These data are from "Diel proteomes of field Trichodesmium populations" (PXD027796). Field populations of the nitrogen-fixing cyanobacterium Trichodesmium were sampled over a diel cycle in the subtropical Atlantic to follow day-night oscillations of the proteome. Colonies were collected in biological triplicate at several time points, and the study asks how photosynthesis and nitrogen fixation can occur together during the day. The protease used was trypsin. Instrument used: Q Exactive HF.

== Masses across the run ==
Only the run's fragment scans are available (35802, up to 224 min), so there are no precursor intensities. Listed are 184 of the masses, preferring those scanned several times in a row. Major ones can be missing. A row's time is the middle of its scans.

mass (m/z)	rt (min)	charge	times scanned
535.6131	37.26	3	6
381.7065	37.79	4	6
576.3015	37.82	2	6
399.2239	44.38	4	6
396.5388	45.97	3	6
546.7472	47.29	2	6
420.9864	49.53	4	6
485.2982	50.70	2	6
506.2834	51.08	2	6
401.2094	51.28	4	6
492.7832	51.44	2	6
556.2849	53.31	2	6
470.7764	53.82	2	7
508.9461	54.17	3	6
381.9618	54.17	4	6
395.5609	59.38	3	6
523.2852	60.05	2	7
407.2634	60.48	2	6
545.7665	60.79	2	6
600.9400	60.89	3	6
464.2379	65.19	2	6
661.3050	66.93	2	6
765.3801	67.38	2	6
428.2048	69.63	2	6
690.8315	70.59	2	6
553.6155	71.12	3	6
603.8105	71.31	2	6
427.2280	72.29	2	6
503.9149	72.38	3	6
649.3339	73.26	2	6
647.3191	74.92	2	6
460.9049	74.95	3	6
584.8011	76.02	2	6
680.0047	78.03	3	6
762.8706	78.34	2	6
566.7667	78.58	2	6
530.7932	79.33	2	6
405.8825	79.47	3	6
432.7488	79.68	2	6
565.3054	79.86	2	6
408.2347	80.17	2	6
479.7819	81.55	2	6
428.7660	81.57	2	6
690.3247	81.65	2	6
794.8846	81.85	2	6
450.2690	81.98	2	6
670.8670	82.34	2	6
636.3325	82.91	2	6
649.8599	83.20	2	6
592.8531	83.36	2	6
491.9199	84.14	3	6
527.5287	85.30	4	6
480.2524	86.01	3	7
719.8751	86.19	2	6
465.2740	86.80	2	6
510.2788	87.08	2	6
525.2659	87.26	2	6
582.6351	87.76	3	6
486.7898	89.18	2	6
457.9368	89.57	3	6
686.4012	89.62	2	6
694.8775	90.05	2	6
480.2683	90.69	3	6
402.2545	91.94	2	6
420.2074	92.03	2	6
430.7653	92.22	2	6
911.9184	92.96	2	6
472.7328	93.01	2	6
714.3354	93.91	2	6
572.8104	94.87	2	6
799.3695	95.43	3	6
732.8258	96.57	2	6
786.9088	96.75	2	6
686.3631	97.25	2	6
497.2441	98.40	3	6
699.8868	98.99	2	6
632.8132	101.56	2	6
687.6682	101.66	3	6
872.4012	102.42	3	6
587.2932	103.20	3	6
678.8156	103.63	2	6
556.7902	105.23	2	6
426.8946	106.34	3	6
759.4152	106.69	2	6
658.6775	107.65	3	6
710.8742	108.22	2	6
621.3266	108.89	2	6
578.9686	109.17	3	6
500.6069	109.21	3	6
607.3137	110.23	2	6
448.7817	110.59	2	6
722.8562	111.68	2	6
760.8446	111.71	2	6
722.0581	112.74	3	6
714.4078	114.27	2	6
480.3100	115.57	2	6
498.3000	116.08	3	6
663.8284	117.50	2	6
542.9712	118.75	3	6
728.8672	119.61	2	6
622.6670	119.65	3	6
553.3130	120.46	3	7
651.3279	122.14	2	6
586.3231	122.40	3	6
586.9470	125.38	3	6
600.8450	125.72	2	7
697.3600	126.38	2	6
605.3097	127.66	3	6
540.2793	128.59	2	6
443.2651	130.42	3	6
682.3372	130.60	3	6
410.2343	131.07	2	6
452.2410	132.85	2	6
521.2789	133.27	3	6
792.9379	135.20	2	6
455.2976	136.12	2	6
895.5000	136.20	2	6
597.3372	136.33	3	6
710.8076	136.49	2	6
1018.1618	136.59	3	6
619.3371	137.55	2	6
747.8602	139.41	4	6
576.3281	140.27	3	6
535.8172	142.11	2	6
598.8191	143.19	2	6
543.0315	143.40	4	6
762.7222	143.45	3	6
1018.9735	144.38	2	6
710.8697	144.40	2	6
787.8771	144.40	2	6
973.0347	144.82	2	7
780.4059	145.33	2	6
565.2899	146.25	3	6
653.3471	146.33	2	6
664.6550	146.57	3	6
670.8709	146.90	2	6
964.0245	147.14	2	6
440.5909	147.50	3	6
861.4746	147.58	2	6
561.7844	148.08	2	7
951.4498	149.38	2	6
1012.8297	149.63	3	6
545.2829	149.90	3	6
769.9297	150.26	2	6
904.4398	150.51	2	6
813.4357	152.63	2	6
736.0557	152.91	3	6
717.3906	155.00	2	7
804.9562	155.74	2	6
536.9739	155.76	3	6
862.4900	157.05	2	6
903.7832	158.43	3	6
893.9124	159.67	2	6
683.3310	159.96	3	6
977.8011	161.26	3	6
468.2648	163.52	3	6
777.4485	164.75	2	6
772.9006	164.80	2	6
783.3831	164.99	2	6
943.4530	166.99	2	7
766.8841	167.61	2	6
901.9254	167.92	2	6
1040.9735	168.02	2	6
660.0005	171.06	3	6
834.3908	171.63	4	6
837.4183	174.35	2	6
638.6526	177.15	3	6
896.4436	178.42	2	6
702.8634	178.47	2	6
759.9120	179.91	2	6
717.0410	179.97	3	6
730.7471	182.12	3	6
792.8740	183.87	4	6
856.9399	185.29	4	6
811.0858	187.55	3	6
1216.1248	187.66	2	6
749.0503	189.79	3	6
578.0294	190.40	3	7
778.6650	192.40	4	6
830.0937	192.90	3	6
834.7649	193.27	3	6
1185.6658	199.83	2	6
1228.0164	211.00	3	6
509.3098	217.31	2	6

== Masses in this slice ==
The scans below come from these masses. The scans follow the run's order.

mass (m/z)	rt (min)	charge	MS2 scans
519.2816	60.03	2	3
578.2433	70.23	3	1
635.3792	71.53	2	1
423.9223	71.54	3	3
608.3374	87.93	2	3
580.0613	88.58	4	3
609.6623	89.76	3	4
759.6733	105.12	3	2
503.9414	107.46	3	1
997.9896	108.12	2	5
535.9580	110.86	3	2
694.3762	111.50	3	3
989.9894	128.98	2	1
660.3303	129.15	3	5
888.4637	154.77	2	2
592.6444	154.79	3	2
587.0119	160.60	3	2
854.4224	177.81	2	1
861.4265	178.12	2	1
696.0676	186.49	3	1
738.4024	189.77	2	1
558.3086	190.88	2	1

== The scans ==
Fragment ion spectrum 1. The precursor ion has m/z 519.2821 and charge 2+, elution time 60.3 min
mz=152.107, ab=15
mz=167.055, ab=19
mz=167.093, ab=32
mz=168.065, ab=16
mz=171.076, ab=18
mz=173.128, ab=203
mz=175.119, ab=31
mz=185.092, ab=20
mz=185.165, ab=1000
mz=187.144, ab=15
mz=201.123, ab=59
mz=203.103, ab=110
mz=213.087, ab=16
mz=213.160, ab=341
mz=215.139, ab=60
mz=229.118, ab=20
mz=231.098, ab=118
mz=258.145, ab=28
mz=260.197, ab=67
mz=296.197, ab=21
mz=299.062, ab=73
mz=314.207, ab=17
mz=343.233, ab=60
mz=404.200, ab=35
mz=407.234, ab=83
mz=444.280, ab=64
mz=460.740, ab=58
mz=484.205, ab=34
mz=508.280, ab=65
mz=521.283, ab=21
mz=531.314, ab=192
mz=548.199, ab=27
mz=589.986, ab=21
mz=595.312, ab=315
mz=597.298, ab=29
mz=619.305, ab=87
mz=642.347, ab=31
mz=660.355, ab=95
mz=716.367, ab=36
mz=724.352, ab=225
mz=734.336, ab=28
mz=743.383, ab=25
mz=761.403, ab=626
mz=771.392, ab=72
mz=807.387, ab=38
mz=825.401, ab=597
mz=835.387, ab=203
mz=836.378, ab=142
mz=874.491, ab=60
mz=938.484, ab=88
Ions assigned:
mz,ion
260.197,y2
407.234,y3
508.280,y4
595.312,y5
724.352,y6
825.401,y7
938.484,y8
213.160,b2
314.207,b3
343.233,y3-CH4SO
444.280,y4-CH4SO
531.314,y5-CH4SO
660.355,y6-CH4SO
761.403,y7-CH4SO
807.387,y7-H2O
404.200,y7-H2O 2+
874.491,y8-CH4SO
460.740,y8-H2O 2+
296.197,b3-H2O
185.165,a2
187.144,int LT-CO
203.103,int TE-CO
213.087,int TE-H2O
215.139,int LT
231.098,int TE
Suggested sequence: VLTESTM[Oxidation]LK, confident, 99%

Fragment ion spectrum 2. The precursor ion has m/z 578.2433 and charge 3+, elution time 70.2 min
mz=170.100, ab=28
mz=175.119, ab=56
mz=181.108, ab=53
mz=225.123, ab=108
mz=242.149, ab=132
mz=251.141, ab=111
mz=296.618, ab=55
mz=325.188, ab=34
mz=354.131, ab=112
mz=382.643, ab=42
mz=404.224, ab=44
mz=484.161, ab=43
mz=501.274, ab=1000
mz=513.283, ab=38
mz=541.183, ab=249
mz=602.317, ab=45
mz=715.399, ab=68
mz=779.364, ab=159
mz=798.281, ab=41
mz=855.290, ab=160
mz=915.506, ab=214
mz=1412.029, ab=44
Ions assigned:
mz,ion
175.119,y1
404.224,y4
501.274,y5
251.141,y5 2+
779.364,y7
484.161,b4
541.183,b5
798.281,b7
855.290,b8
181.108,a2
Suggested sequence: AHC[Carbamidomethyl]DGPC[Carbamidomethyl]GVYDPASAR, confident, 99%

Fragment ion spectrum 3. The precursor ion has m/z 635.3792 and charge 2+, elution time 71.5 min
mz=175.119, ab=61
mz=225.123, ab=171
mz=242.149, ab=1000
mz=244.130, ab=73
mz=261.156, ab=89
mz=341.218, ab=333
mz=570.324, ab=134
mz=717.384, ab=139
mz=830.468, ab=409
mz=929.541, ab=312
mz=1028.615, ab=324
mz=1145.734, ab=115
Ions assigned:
mz,ion
261.156,y2
717.384,y6
830.468,y7
929.541,y8
1028.615,y9
242.149,b2
341.218,b3
244.130,y2-NH3
570.324,y10-NH3 2+
225.123,b2-NH3
Suggested sequence: LQVVLNKDVNK, confident, 99%

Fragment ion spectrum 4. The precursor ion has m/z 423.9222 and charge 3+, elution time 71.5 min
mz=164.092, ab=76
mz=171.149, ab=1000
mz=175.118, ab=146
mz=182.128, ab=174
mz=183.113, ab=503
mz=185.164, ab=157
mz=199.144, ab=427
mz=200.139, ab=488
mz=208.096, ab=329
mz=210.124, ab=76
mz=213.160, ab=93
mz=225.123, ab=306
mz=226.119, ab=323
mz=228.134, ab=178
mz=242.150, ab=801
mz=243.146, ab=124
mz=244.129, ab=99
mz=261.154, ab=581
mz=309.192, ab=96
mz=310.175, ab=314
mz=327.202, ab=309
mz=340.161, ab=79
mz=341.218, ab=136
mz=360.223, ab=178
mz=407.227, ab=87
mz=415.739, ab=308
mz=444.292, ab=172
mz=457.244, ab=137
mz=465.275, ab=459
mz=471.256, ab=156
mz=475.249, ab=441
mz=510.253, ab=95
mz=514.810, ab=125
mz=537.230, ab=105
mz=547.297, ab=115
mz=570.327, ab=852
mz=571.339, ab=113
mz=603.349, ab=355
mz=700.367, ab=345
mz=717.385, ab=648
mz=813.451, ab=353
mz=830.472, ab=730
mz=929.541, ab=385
Same neutral mass as scan 3, in a different charge state and at about the same time. Recurring here: scan 3's b2, b3, y2, y6, y7 and y8.
Ions assigned:
mz,ion
261.154,y2
360.223,y3
475.249,y4
603.349,y5
717.385,y6
830.472,y7
415.739,y7 2+
929.541,y8
465.275,y8 2+
514.810,y9 2+
242.150,b2
341.218,b3
243.146,y2-H2O
244.129,y2-NH3
457.244,y4-H2O
700.367,y6-NH3
813.451,y7-NH3
407.227,y7-NH3 2+
570.327,y10-NH3 2+
225.123,b2-NH3
171.149,int VV-CO
185.164,int VL-CO
199.144,int VV
200.139,int QV-CO
213.160,int VL
228.134,int QV
327.202,int QVV
471.256,int LNKD
Suggested sequence: LQVVLNKDVNK, confident, 99%

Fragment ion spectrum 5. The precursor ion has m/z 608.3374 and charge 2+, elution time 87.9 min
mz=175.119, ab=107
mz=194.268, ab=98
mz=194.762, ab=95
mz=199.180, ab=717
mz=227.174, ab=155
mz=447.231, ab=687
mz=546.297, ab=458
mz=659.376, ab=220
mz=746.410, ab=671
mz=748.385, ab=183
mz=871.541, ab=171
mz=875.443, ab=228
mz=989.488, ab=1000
Ions assigned:
mz,ion
175.119,y1
447.231,y4
546.297,y5
659.376,y6
746.410,y7
875.443,y8
989.488,y9
227.174,b2
199.180,a2
Suggested sequence: ILNESLVGSQR, confident, 99%

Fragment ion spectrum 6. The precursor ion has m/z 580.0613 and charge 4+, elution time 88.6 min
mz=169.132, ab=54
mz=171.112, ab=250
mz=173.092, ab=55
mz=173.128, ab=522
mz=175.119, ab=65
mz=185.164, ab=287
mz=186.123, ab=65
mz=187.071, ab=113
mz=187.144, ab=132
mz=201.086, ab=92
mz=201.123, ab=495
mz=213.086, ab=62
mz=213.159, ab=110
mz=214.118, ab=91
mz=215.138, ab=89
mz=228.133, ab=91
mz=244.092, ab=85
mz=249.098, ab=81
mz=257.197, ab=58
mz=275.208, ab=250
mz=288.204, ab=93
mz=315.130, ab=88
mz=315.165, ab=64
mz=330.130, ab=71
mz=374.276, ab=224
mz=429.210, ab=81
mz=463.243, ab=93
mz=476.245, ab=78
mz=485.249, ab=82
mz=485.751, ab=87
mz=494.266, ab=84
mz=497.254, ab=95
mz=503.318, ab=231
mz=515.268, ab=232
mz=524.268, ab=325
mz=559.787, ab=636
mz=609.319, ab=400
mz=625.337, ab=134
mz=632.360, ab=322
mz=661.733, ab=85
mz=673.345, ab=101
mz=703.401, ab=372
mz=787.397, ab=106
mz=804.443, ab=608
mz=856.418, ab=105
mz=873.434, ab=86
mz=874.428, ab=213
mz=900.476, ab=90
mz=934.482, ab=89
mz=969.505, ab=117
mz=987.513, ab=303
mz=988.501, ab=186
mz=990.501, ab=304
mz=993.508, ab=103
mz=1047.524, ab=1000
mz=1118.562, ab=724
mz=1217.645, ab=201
Ions assigned: none
Suggested sequence: unknown

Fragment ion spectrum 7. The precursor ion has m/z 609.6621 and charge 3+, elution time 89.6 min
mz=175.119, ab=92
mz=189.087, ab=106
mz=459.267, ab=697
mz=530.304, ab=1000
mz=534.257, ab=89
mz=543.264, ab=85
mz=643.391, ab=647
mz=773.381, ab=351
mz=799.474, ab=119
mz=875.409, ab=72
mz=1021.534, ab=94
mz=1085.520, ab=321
Ions assigned:
mz,ion
175.119,y1
459.267,y5
530.304,y6
643.391,y7
799.474,y9
534.257,b4
773.381,b7
1085.520,b11
543.264,b11 2+
Suggested sequence: VM[Oxidation]MRPAAPGTGVIAGGAVR, possible, 40%; or VMM[Oxidation]RPAAPGTGVIAGGAVR, unlikely, 35%; or VMMRPASPGTGVIAGGAVR, unlikely, 15%

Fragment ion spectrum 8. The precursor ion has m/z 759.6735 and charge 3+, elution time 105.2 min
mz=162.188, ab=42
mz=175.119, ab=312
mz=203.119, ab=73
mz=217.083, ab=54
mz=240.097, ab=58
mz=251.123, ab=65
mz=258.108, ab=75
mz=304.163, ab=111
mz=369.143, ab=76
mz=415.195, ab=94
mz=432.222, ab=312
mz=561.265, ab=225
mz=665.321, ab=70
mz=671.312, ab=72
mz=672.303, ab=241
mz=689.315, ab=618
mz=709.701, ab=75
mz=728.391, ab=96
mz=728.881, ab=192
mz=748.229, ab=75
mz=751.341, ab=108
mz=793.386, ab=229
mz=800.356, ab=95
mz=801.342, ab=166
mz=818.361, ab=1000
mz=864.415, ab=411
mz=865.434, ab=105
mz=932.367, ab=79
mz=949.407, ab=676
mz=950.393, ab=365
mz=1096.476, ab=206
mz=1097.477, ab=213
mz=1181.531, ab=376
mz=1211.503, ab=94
Ions assigned:
mz,ion
175.119,y1
304.163,y2
432.222,y3
561.265,y4
818.361,y6
949.407,y7
1096.476,y8
1211.503,y9
665.321,b6
793.386,b8
864.415,b9
415.195,y3-NH3
671.312,y5-H2O
672.303,y5-NH3
800.356,y6-H2O
801.342,y6-NH3
217.083,int TD
240.097,int EQ-H2O
258.108,int EQ
1097.477,y8 13C
Suggested sequence: IGEVHEGAATTDFMEQEQER, confident, 99%

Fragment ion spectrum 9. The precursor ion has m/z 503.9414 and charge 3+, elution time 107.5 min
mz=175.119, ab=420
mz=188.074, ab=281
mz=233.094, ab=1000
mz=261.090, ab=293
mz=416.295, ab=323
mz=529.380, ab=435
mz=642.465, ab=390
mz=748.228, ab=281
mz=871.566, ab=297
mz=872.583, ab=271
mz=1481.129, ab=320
Ions assigned:
mz,ion
175.119,y1
416.295,y3
529.380,y4
642.465,y5
871.566,y7
261.090,b2
233.094,a2
Suggested sequence: MEYSQTQLLLKR, confident, 99%

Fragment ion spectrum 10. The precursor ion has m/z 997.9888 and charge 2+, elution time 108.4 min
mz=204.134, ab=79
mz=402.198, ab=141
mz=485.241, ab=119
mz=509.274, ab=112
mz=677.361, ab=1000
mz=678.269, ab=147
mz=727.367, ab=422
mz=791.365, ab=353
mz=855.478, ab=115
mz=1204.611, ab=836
Ions assigned:
mz,ion
204.134,y2
509.274,y5
677.361,y7
1204.611,y12
402.198,b4
678.269,b6
791.365,b7
Suggested sequence: TGDKM[Oxidation]EIPETTVPAFSAGK, probable, 90%

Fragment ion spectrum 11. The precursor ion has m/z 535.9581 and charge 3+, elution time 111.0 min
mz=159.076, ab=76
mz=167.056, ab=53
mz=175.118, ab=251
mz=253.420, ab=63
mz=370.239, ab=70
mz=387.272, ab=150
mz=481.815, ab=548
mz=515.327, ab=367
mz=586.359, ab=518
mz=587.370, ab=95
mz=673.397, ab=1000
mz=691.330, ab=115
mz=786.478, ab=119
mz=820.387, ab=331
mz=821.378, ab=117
Ions assigned:
mz,ion
175.118,y1
387.272,y3
515.327,y4
586.359,y5
673.397,y6
786.478,y7
691.330,b6
820.387,b7
370.239,y3-NH3
159.076,int AS
Suggested sequence: KQFASEEISAQVLR, confident, 99%

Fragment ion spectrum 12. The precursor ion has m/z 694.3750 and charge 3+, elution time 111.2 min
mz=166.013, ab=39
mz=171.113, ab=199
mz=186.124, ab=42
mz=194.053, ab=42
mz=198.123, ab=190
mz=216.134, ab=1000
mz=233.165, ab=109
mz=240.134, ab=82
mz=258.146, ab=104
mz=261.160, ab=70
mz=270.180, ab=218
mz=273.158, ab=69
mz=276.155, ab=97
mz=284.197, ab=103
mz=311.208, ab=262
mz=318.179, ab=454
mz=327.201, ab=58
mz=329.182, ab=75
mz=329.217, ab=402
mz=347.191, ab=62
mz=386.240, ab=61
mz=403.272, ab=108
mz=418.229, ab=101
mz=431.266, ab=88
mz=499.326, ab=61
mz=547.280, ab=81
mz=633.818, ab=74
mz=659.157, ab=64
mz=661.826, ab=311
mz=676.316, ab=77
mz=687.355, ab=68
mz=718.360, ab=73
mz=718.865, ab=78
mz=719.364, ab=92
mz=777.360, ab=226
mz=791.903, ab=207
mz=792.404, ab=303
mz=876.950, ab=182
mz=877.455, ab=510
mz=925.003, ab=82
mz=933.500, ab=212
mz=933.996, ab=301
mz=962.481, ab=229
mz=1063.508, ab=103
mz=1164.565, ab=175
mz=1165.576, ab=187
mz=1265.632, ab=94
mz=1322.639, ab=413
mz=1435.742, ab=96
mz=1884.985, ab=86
Ions assigned: none
Suggested sequence: no peptide assigned

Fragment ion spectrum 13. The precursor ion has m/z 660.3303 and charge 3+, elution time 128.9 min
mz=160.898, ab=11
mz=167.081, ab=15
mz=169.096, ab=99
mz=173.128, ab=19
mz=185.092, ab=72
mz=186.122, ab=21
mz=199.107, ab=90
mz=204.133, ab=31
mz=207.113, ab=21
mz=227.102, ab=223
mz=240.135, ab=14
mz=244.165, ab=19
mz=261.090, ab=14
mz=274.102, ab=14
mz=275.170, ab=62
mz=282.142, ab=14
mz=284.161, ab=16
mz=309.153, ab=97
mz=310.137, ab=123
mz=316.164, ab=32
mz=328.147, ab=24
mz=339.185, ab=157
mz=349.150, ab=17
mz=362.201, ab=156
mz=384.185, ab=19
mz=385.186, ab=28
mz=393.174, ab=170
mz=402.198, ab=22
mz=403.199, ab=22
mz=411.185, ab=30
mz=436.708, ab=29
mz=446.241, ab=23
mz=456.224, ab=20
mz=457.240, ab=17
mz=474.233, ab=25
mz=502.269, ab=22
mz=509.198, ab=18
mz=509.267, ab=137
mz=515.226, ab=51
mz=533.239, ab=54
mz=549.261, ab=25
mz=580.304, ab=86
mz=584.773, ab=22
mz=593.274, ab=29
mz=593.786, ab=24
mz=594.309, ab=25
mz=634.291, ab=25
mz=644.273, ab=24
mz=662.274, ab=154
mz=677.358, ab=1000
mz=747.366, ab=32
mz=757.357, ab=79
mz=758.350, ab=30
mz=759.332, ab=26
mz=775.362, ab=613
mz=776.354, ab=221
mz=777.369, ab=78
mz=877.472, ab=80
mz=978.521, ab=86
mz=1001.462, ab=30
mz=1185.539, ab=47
Relative to scan 10, the neutral mass is about 15.99 Da lighter. The peaks in common include scan 10's b4, y2, y5 and y7. Shifted by that mass: that scan's b6 to 662.274, b7 to 775.362.
Ions assigned:
mz,ion
204.133,y2
275.170,y3
362.201,y4
509.267,y5
580.304,y6
677.358,y7
339.185,y7 2+
877.472,y9
978.521,y10
274.102,b3
402.198,b4
533.239,b5
662.274,b6
775.362,b7
436.708,b8 2+
1001.462,b9
186.122,y2-H2O
282.142,y6-NH3 2+
594.309,y12-NH3 2+
384.185,b4-H2O
515.226,b5-H2O
644.273,b6-H2O
757.357,b7-H2O
1185.539,b11-H2O
593.274,b11-H2O 2+
747.366,a7
169.096,int PA
199.107,int PE-CO
227.102,int PE
261.090,int ME
310.137,int PET-H2O
316.164,int PAF
328.147,int PET
474.233,int PAFSA
502.269,int KMEI
Suggested sequence: TGDKMEIPETTVPAFSAGK, confident, 99%

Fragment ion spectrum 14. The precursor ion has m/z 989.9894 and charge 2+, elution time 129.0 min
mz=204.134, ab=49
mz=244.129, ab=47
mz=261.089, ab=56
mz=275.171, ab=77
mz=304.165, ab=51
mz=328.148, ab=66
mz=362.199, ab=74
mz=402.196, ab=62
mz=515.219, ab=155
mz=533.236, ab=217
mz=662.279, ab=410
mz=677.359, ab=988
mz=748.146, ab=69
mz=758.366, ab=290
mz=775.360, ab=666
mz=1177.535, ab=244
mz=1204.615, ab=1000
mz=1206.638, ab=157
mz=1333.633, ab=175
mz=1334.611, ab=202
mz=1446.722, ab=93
Same neutral mass as scan 13, in a different charge state and at about the same time. Shared peaks include that scan's b4, b5, b6, b7, y2, y3, y4 and y7.
Ions assigned:
mz,ion
204.134,y2
275.171,y3
362.199,y4
677.359,y7
1204.615,y12
402.196,b4
533.236,b5
662.279,b6
775.360,b7
515.219,b5-H2O
244.129,int DK
261.089,int ME
328.148,int PET
Suggested sequence: TGDKMEIPETTVPAFSAGK, probable, 90%

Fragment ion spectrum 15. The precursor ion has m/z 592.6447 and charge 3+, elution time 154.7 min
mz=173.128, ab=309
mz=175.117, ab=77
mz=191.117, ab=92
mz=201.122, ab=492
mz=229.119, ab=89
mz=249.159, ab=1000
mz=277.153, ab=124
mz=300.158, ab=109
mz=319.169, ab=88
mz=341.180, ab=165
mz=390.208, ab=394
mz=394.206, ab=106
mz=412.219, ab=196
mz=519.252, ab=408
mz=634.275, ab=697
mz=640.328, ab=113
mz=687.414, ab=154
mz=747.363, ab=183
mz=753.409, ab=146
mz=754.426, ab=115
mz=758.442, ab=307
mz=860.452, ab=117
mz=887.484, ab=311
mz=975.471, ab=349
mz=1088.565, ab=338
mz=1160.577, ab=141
Ions assigned:
mz,ion
175.117,y1
319.169,y3
390.208,y4
519.252,y5
634.275,y6
747.363,y7
860.452,y8
975.471,y9
1088.565,y10
277.153,b2
300.158,b5-H2O 2+
249.159,a2
201.122,int ID-CO
229.119,int ID
341.180,int PDK
412.219,int PDKA
640.328,int PDKAID
Suggested sequence: YLPDKAIDLIDEAGSR, confident, 99%

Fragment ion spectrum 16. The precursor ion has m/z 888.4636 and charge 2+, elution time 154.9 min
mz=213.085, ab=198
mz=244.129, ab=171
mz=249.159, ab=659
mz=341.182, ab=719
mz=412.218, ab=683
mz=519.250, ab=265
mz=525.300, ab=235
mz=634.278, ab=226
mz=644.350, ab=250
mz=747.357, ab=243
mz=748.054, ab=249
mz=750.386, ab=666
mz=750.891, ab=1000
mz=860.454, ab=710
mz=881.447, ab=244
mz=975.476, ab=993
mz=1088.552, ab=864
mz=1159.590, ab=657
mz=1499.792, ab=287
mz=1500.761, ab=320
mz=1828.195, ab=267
The same neutral mass as scan 15, at another charge and at about the same time. The peaks in common include scan 15's y5, y6, y7, y8, y9 and y10.
Ions assigned:
mz,ion
519.250,y5
634.278,y6
747.357,y7
860.454,y8
975.476,y9
1088.552,y10
1159.590,y11
644.350,y12 2+
1499.792,y14
750.386,y14 2+
249.159,a2
213.085,int PD
244.129,int DK
341.182,int PDK
412.218,int PDKA
525.300,int PDKAI
750.891,y14 2+ 13C
Suggested sequence: YLPDKAIDLIDEAGSR, confident, 99%

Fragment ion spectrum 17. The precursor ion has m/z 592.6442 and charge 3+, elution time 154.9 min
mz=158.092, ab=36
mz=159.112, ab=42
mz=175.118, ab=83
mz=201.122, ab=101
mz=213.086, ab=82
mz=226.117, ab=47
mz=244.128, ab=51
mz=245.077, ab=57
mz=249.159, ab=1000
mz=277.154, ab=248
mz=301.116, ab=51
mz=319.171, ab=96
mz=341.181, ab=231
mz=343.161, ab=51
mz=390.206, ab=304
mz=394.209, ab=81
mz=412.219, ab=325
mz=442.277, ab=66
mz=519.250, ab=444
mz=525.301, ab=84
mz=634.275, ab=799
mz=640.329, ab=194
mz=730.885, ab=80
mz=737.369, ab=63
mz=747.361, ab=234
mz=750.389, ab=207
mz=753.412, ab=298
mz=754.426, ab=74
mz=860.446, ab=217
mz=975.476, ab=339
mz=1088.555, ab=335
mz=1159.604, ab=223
The same precursor as scan 15 and at about the same time. Shared peaks include scan 15's y3, y4, y5, y6, y7, y8, y9 and y10.
Ions assigned:
mz,ion
175.118,y1
319.171,y3
390.206,y4
519.250,y5
634.275,y6
747.361,y7
860.446,y8
975.476,y9
1088.555,y10
1159.604,y11
750.389,y14 2+
277.154,b2
158.092,y1-NH3
249.159,a2
213.086,int PD
244.128,int DK
245.077,int DE
341.181,int PDK
412.219,int PDKA
525.301,int PDKAI
640.329,int PDKAID
Suggested sequence: YLPDKAIDLIDEAGSR, confident, 99%

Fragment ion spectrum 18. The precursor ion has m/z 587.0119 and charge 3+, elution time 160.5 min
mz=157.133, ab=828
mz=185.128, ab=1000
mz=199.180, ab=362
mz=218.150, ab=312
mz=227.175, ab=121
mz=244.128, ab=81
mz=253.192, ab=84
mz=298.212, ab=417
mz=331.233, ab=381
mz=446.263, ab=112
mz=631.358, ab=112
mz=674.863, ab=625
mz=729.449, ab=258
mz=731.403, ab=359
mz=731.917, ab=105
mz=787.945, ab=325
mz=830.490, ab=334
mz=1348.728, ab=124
Ions assigned:
mz,ion
218.150,y2
331.233,y3
446.263,y4
729.449,y7
830.490,y8
631.358,y12 2+
1348.728,y13
674.863,y13 2+
731.403,y14 2+
787.945,y15 2+
185.128,b2
298.212,b3
157.133,a2
199.180,int LL-CO
227.175,int LL
244.128,int DK
Suggested sequence: LALLSTSDKTGLIDLAK, confident, 99%

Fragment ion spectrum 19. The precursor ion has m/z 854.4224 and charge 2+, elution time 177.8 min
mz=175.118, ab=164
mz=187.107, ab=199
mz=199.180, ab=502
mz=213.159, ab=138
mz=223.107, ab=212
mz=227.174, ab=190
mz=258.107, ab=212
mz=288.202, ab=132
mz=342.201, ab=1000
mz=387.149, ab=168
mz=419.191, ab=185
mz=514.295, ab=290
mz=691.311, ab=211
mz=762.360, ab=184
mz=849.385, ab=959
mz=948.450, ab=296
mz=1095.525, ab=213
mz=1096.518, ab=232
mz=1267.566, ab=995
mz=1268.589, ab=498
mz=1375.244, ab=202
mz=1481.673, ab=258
Ions assigned:
mz,ion
175.118,y1
691.311,y6
762.360,y7
849.385,y8
948.450,y9
1095.525,y10
1267.566,y12
1481.673,y14
227.174,b2
342.201,b3
199.180,a2
187.107,int VS
258.107,int AEG
387.149,int DVGD
419.191,int VGDF
Suggested sequence: LLDVGDFVSAEGIGC[Carbamidomethyl]R, confident, 99%

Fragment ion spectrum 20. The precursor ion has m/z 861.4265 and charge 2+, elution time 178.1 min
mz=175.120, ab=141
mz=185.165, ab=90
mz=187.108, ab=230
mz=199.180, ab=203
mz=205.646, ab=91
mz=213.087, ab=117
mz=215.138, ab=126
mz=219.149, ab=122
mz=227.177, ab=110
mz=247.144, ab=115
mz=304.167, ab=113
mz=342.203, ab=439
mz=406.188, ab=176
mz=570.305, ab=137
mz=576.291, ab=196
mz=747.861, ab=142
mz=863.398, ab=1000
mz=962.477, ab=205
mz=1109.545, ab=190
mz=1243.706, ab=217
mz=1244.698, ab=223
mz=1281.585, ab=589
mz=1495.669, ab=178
Relative to scan 19, this peptide measures about 14.01 Da heavier. Shared peaks include that scan's b2, b3 and y1. Moved by the same mass: that scan's y8 to 863.398, y9 to 962.477, y10 to 1109.545, y12 to 1281.585, y14 to 1495.669.
Ions assigned:
mz,ion
175.120,y1
406.188,y3
576.291,y5
863.398,y8
962.477,y9
1109.545,y10
1281.585,y12
1495.669,y14
227.177,b2
342.203,b3
199.180,a2
187.108,int VS
219.149,int FV-CO
247.144,int FV
Suggested sequence: LLDVGDFVSAEGIGC[Propionamide]R, likely, 75%

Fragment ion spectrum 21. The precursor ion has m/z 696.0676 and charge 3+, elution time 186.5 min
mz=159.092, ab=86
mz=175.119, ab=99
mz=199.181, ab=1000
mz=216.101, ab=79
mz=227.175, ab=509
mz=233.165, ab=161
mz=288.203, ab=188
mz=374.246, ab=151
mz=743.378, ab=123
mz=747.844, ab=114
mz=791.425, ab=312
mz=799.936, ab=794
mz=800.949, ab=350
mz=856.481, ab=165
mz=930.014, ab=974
Ions assigned:
mz,ion
175.119,y1
288.203,y2
799.936,y13 2+
856.481,y14 2+
930.014,y15 2+
227.175,b2
374.246,b3
791.425,y13-NH3 2+
199.181,a2
Suggested sequence: IIFIPPRESLEFVQQLR picked at isotope +1, probable, 90%

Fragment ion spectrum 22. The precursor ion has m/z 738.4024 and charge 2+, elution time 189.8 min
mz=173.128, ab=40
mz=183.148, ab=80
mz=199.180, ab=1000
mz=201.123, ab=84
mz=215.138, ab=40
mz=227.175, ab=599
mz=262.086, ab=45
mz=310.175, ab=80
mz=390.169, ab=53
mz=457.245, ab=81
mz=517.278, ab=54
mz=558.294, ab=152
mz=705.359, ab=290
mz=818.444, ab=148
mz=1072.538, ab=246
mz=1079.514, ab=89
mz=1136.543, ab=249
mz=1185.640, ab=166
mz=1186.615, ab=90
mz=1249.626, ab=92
Ions assigned:
mz,ion
310.175,y2
457.245,y3
558.294,y4
705.359,y5
818.444,y6
1079.514,y9
1136.543,y10
1249.626,y11
227.175,b2
1072.538,y10-CH4SO
199.180,a2
262.086,int GGM[Oxidation]
Suggested sequence: LLLGGGM[Oxidation]IFTFYK, likely, 70%; or LIIGGGM[Oxidation]IFTFYK, unlikely, 15%; or LLIGGGM[Oxidation]IFTFYK, unlikely, 15%

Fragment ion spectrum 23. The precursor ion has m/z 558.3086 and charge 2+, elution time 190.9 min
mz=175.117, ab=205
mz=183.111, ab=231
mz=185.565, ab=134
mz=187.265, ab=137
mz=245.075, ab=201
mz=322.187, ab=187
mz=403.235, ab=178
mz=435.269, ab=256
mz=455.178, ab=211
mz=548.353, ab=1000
Ions assigned:
mz,ion
175.117,y1
322.187,y2
435.269,y3
548.353,y4
455.178,b4
183.111,a2
245.075,int ED
Suggested sequence: [Gln->pyro-Glu]-QVEDIIIFR, confident, 99%

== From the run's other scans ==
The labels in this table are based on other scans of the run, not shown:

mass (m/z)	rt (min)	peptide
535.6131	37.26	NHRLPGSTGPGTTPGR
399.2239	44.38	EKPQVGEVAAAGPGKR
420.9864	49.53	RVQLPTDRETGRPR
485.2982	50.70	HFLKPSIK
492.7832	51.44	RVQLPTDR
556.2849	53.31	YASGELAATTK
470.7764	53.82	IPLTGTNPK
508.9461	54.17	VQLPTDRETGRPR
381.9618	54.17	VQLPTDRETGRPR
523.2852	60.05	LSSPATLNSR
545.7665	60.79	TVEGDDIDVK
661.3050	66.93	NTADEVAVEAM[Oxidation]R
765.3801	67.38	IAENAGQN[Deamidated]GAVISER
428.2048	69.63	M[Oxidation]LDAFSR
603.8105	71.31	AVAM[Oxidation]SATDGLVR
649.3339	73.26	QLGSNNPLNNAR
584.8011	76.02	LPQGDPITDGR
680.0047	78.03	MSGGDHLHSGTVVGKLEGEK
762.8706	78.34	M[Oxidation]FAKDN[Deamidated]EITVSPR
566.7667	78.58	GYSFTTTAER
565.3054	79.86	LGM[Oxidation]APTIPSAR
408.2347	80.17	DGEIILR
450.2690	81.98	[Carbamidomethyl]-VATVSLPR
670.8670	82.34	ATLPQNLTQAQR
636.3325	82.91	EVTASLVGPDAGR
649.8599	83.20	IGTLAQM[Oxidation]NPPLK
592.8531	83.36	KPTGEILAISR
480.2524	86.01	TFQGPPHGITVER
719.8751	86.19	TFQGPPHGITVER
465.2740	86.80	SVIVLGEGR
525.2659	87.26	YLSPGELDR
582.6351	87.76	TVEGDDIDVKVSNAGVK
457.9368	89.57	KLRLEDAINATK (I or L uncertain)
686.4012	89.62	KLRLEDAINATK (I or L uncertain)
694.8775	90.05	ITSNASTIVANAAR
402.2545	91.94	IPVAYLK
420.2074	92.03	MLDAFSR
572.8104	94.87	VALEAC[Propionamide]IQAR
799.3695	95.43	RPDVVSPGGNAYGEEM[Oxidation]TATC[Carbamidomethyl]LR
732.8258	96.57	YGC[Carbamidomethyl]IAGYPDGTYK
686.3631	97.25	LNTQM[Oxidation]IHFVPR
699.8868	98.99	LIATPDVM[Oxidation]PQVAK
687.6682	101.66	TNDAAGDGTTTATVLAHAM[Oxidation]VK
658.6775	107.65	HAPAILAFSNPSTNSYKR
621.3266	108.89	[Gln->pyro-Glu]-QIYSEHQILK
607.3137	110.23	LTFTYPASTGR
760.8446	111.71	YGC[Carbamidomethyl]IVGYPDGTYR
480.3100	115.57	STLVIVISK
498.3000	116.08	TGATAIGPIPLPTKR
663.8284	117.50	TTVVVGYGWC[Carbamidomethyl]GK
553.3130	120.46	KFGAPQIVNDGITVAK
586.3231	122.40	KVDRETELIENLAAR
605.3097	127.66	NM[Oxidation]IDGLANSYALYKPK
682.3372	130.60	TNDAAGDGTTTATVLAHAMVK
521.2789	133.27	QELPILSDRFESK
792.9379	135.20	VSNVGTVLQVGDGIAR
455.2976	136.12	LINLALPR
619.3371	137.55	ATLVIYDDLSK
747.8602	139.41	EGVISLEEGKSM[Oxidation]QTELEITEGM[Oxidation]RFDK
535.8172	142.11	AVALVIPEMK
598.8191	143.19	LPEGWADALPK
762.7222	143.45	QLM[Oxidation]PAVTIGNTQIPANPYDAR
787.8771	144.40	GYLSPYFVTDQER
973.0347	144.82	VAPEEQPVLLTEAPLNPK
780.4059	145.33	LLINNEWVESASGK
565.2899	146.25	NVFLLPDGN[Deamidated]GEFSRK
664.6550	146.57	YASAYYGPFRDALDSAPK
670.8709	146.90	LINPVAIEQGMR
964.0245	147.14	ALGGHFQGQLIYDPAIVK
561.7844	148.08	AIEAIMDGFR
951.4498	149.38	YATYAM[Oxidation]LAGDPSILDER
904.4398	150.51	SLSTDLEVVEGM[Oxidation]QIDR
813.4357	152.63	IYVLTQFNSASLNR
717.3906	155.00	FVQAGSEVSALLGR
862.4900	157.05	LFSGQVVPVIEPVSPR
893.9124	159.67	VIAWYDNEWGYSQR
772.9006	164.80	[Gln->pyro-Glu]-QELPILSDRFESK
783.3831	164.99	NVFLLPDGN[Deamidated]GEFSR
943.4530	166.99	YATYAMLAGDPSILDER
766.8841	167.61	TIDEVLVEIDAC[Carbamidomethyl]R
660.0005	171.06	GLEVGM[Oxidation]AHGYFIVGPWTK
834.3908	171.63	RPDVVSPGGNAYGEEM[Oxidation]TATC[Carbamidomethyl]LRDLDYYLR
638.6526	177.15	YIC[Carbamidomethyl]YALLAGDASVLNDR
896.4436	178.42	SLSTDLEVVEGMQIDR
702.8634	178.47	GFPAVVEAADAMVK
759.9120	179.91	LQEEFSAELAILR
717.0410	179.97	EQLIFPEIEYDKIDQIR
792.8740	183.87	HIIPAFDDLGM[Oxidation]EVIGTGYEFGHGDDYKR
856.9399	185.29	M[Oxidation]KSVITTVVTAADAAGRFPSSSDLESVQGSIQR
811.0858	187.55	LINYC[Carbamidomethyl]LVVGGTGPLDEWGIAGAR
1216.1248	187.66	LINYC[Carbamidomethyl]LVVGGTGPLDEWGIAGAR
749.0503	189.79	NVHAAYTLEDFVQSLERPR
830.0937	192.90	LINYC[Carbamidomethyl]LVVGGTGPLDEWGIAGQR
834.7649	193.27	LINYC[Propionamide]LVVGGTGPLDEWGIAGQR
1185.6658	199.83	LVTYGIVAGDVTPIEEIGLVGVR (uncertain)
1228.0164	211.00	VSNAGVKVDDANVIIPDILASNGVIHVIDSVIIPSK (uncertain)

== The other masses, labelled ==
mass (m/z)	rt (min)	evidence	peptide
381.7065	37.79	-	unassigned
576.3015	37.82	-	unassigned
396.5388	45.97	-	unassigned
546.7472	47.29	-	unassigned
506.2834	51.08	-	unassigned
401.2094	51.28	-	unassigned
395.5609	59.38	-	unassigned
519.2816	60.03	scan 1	VLTESTM[Oxidation]LK
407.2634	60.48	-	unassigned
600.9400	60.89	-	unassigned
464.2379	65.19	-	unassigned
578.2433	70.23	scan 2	AHC[Carbamidomethyl]DGPC[Carbamidomethyl]GVYDPASAR
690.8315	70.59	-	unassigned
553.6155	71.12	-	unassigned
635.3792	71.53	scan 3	LQVVLNKDVNK
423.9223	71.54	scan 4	LQVVLNKDVNK
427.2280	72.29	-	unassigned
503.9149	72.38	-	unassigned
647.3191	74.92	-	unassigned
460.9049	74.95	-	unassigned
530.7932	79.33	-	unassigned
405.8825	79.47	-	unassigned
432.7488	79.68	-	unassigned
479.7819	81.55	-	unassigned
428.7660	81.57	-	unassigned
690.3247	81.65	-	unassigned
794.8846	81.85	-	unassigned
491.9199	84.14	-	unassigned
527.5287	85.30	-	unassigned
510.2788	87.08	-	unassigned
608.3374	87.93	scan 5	ILNESLVGSQR
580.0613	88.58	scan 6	unassigned
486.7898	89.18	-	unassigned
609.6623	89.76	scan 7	VM[Oxidation]MRPAAPGTGVIAGGAVR (only a guess)
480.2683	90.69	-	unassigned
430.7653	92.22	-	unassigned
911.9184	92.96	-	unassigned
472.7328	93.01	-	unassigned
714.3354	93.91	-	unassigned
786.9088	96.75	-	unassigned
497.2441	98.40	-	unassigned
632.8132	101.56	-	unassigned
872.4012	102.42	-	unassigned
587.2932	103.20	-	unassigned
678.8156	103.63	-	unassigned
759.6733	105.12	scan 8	IGEVHEGAATTDFMEQEQER
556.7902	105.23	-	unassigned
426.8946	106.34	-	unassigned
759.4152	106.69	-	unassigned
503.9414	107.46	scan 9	MEYSQTQLLLKR
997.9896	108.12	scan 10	TGDKM[Oxidation]EIPETTVPAFSAGK
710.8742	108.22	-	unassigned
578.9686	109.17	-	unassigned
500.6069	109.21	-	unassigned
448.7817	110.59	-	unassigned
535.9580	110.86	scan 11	KQFASEEISAQVLR
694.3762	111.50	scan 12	unassigned
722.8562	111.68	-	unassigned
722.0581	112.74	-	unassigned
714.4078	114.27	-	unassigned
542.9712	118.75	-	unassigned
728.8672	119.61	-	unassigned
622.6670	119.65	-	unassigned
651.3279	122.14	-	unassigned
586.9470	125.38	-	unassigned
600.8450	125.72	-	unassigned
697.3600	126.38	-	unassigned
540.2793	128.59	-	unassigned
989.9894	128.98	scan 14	TGDKMEIPETTVPAFSAGK
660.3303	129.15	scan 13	TGDKMEIPETTVPAFSAGK
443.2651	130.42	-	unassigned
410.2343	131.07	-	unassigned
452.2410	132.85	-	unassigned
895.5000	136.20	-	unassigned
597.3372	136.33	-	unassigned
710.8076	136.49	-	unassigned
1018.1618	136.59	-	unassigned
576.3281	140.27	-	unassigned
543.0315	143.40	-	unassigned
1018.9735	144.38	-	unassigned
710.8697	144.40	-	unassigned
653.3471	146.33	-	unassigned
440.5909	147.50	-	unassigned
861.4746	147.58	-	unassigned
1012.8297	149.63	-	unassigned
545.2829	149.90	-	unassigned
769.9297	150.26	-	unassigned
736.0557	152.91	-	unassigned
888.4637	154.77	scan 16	YLPDKAIDLIDEAGSR
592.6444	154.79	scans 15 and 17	YLPDKAIDLIDEAGSR
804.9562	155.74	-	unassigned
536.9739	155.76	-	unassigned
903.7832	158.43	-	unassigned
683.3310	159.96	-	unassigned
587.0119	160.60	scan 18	LALLSTSDKTGLIDLAK
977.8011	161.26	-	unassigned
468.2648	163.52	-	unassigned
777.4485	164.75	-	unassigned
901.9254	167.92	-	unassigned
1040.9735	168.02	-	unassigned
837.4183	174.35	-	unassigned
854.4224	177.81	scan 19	LLDVGDFVSAEGIGC[Carbamidomethyl]R
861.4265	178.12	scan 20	LLDVGDFVSAEGIGC[Propionamide]R (uncertain)
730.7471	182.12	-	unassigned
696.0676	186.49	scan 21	IIFIPPRESLEFVQQLR picked at isotope +1
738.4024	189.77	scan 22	LLLGGGM[Oxidation]IFTFYK (I or L uncertain)
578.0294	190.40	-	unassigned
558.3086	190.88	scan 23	[Gln->pyro-Glu]-QVEDIIIFR
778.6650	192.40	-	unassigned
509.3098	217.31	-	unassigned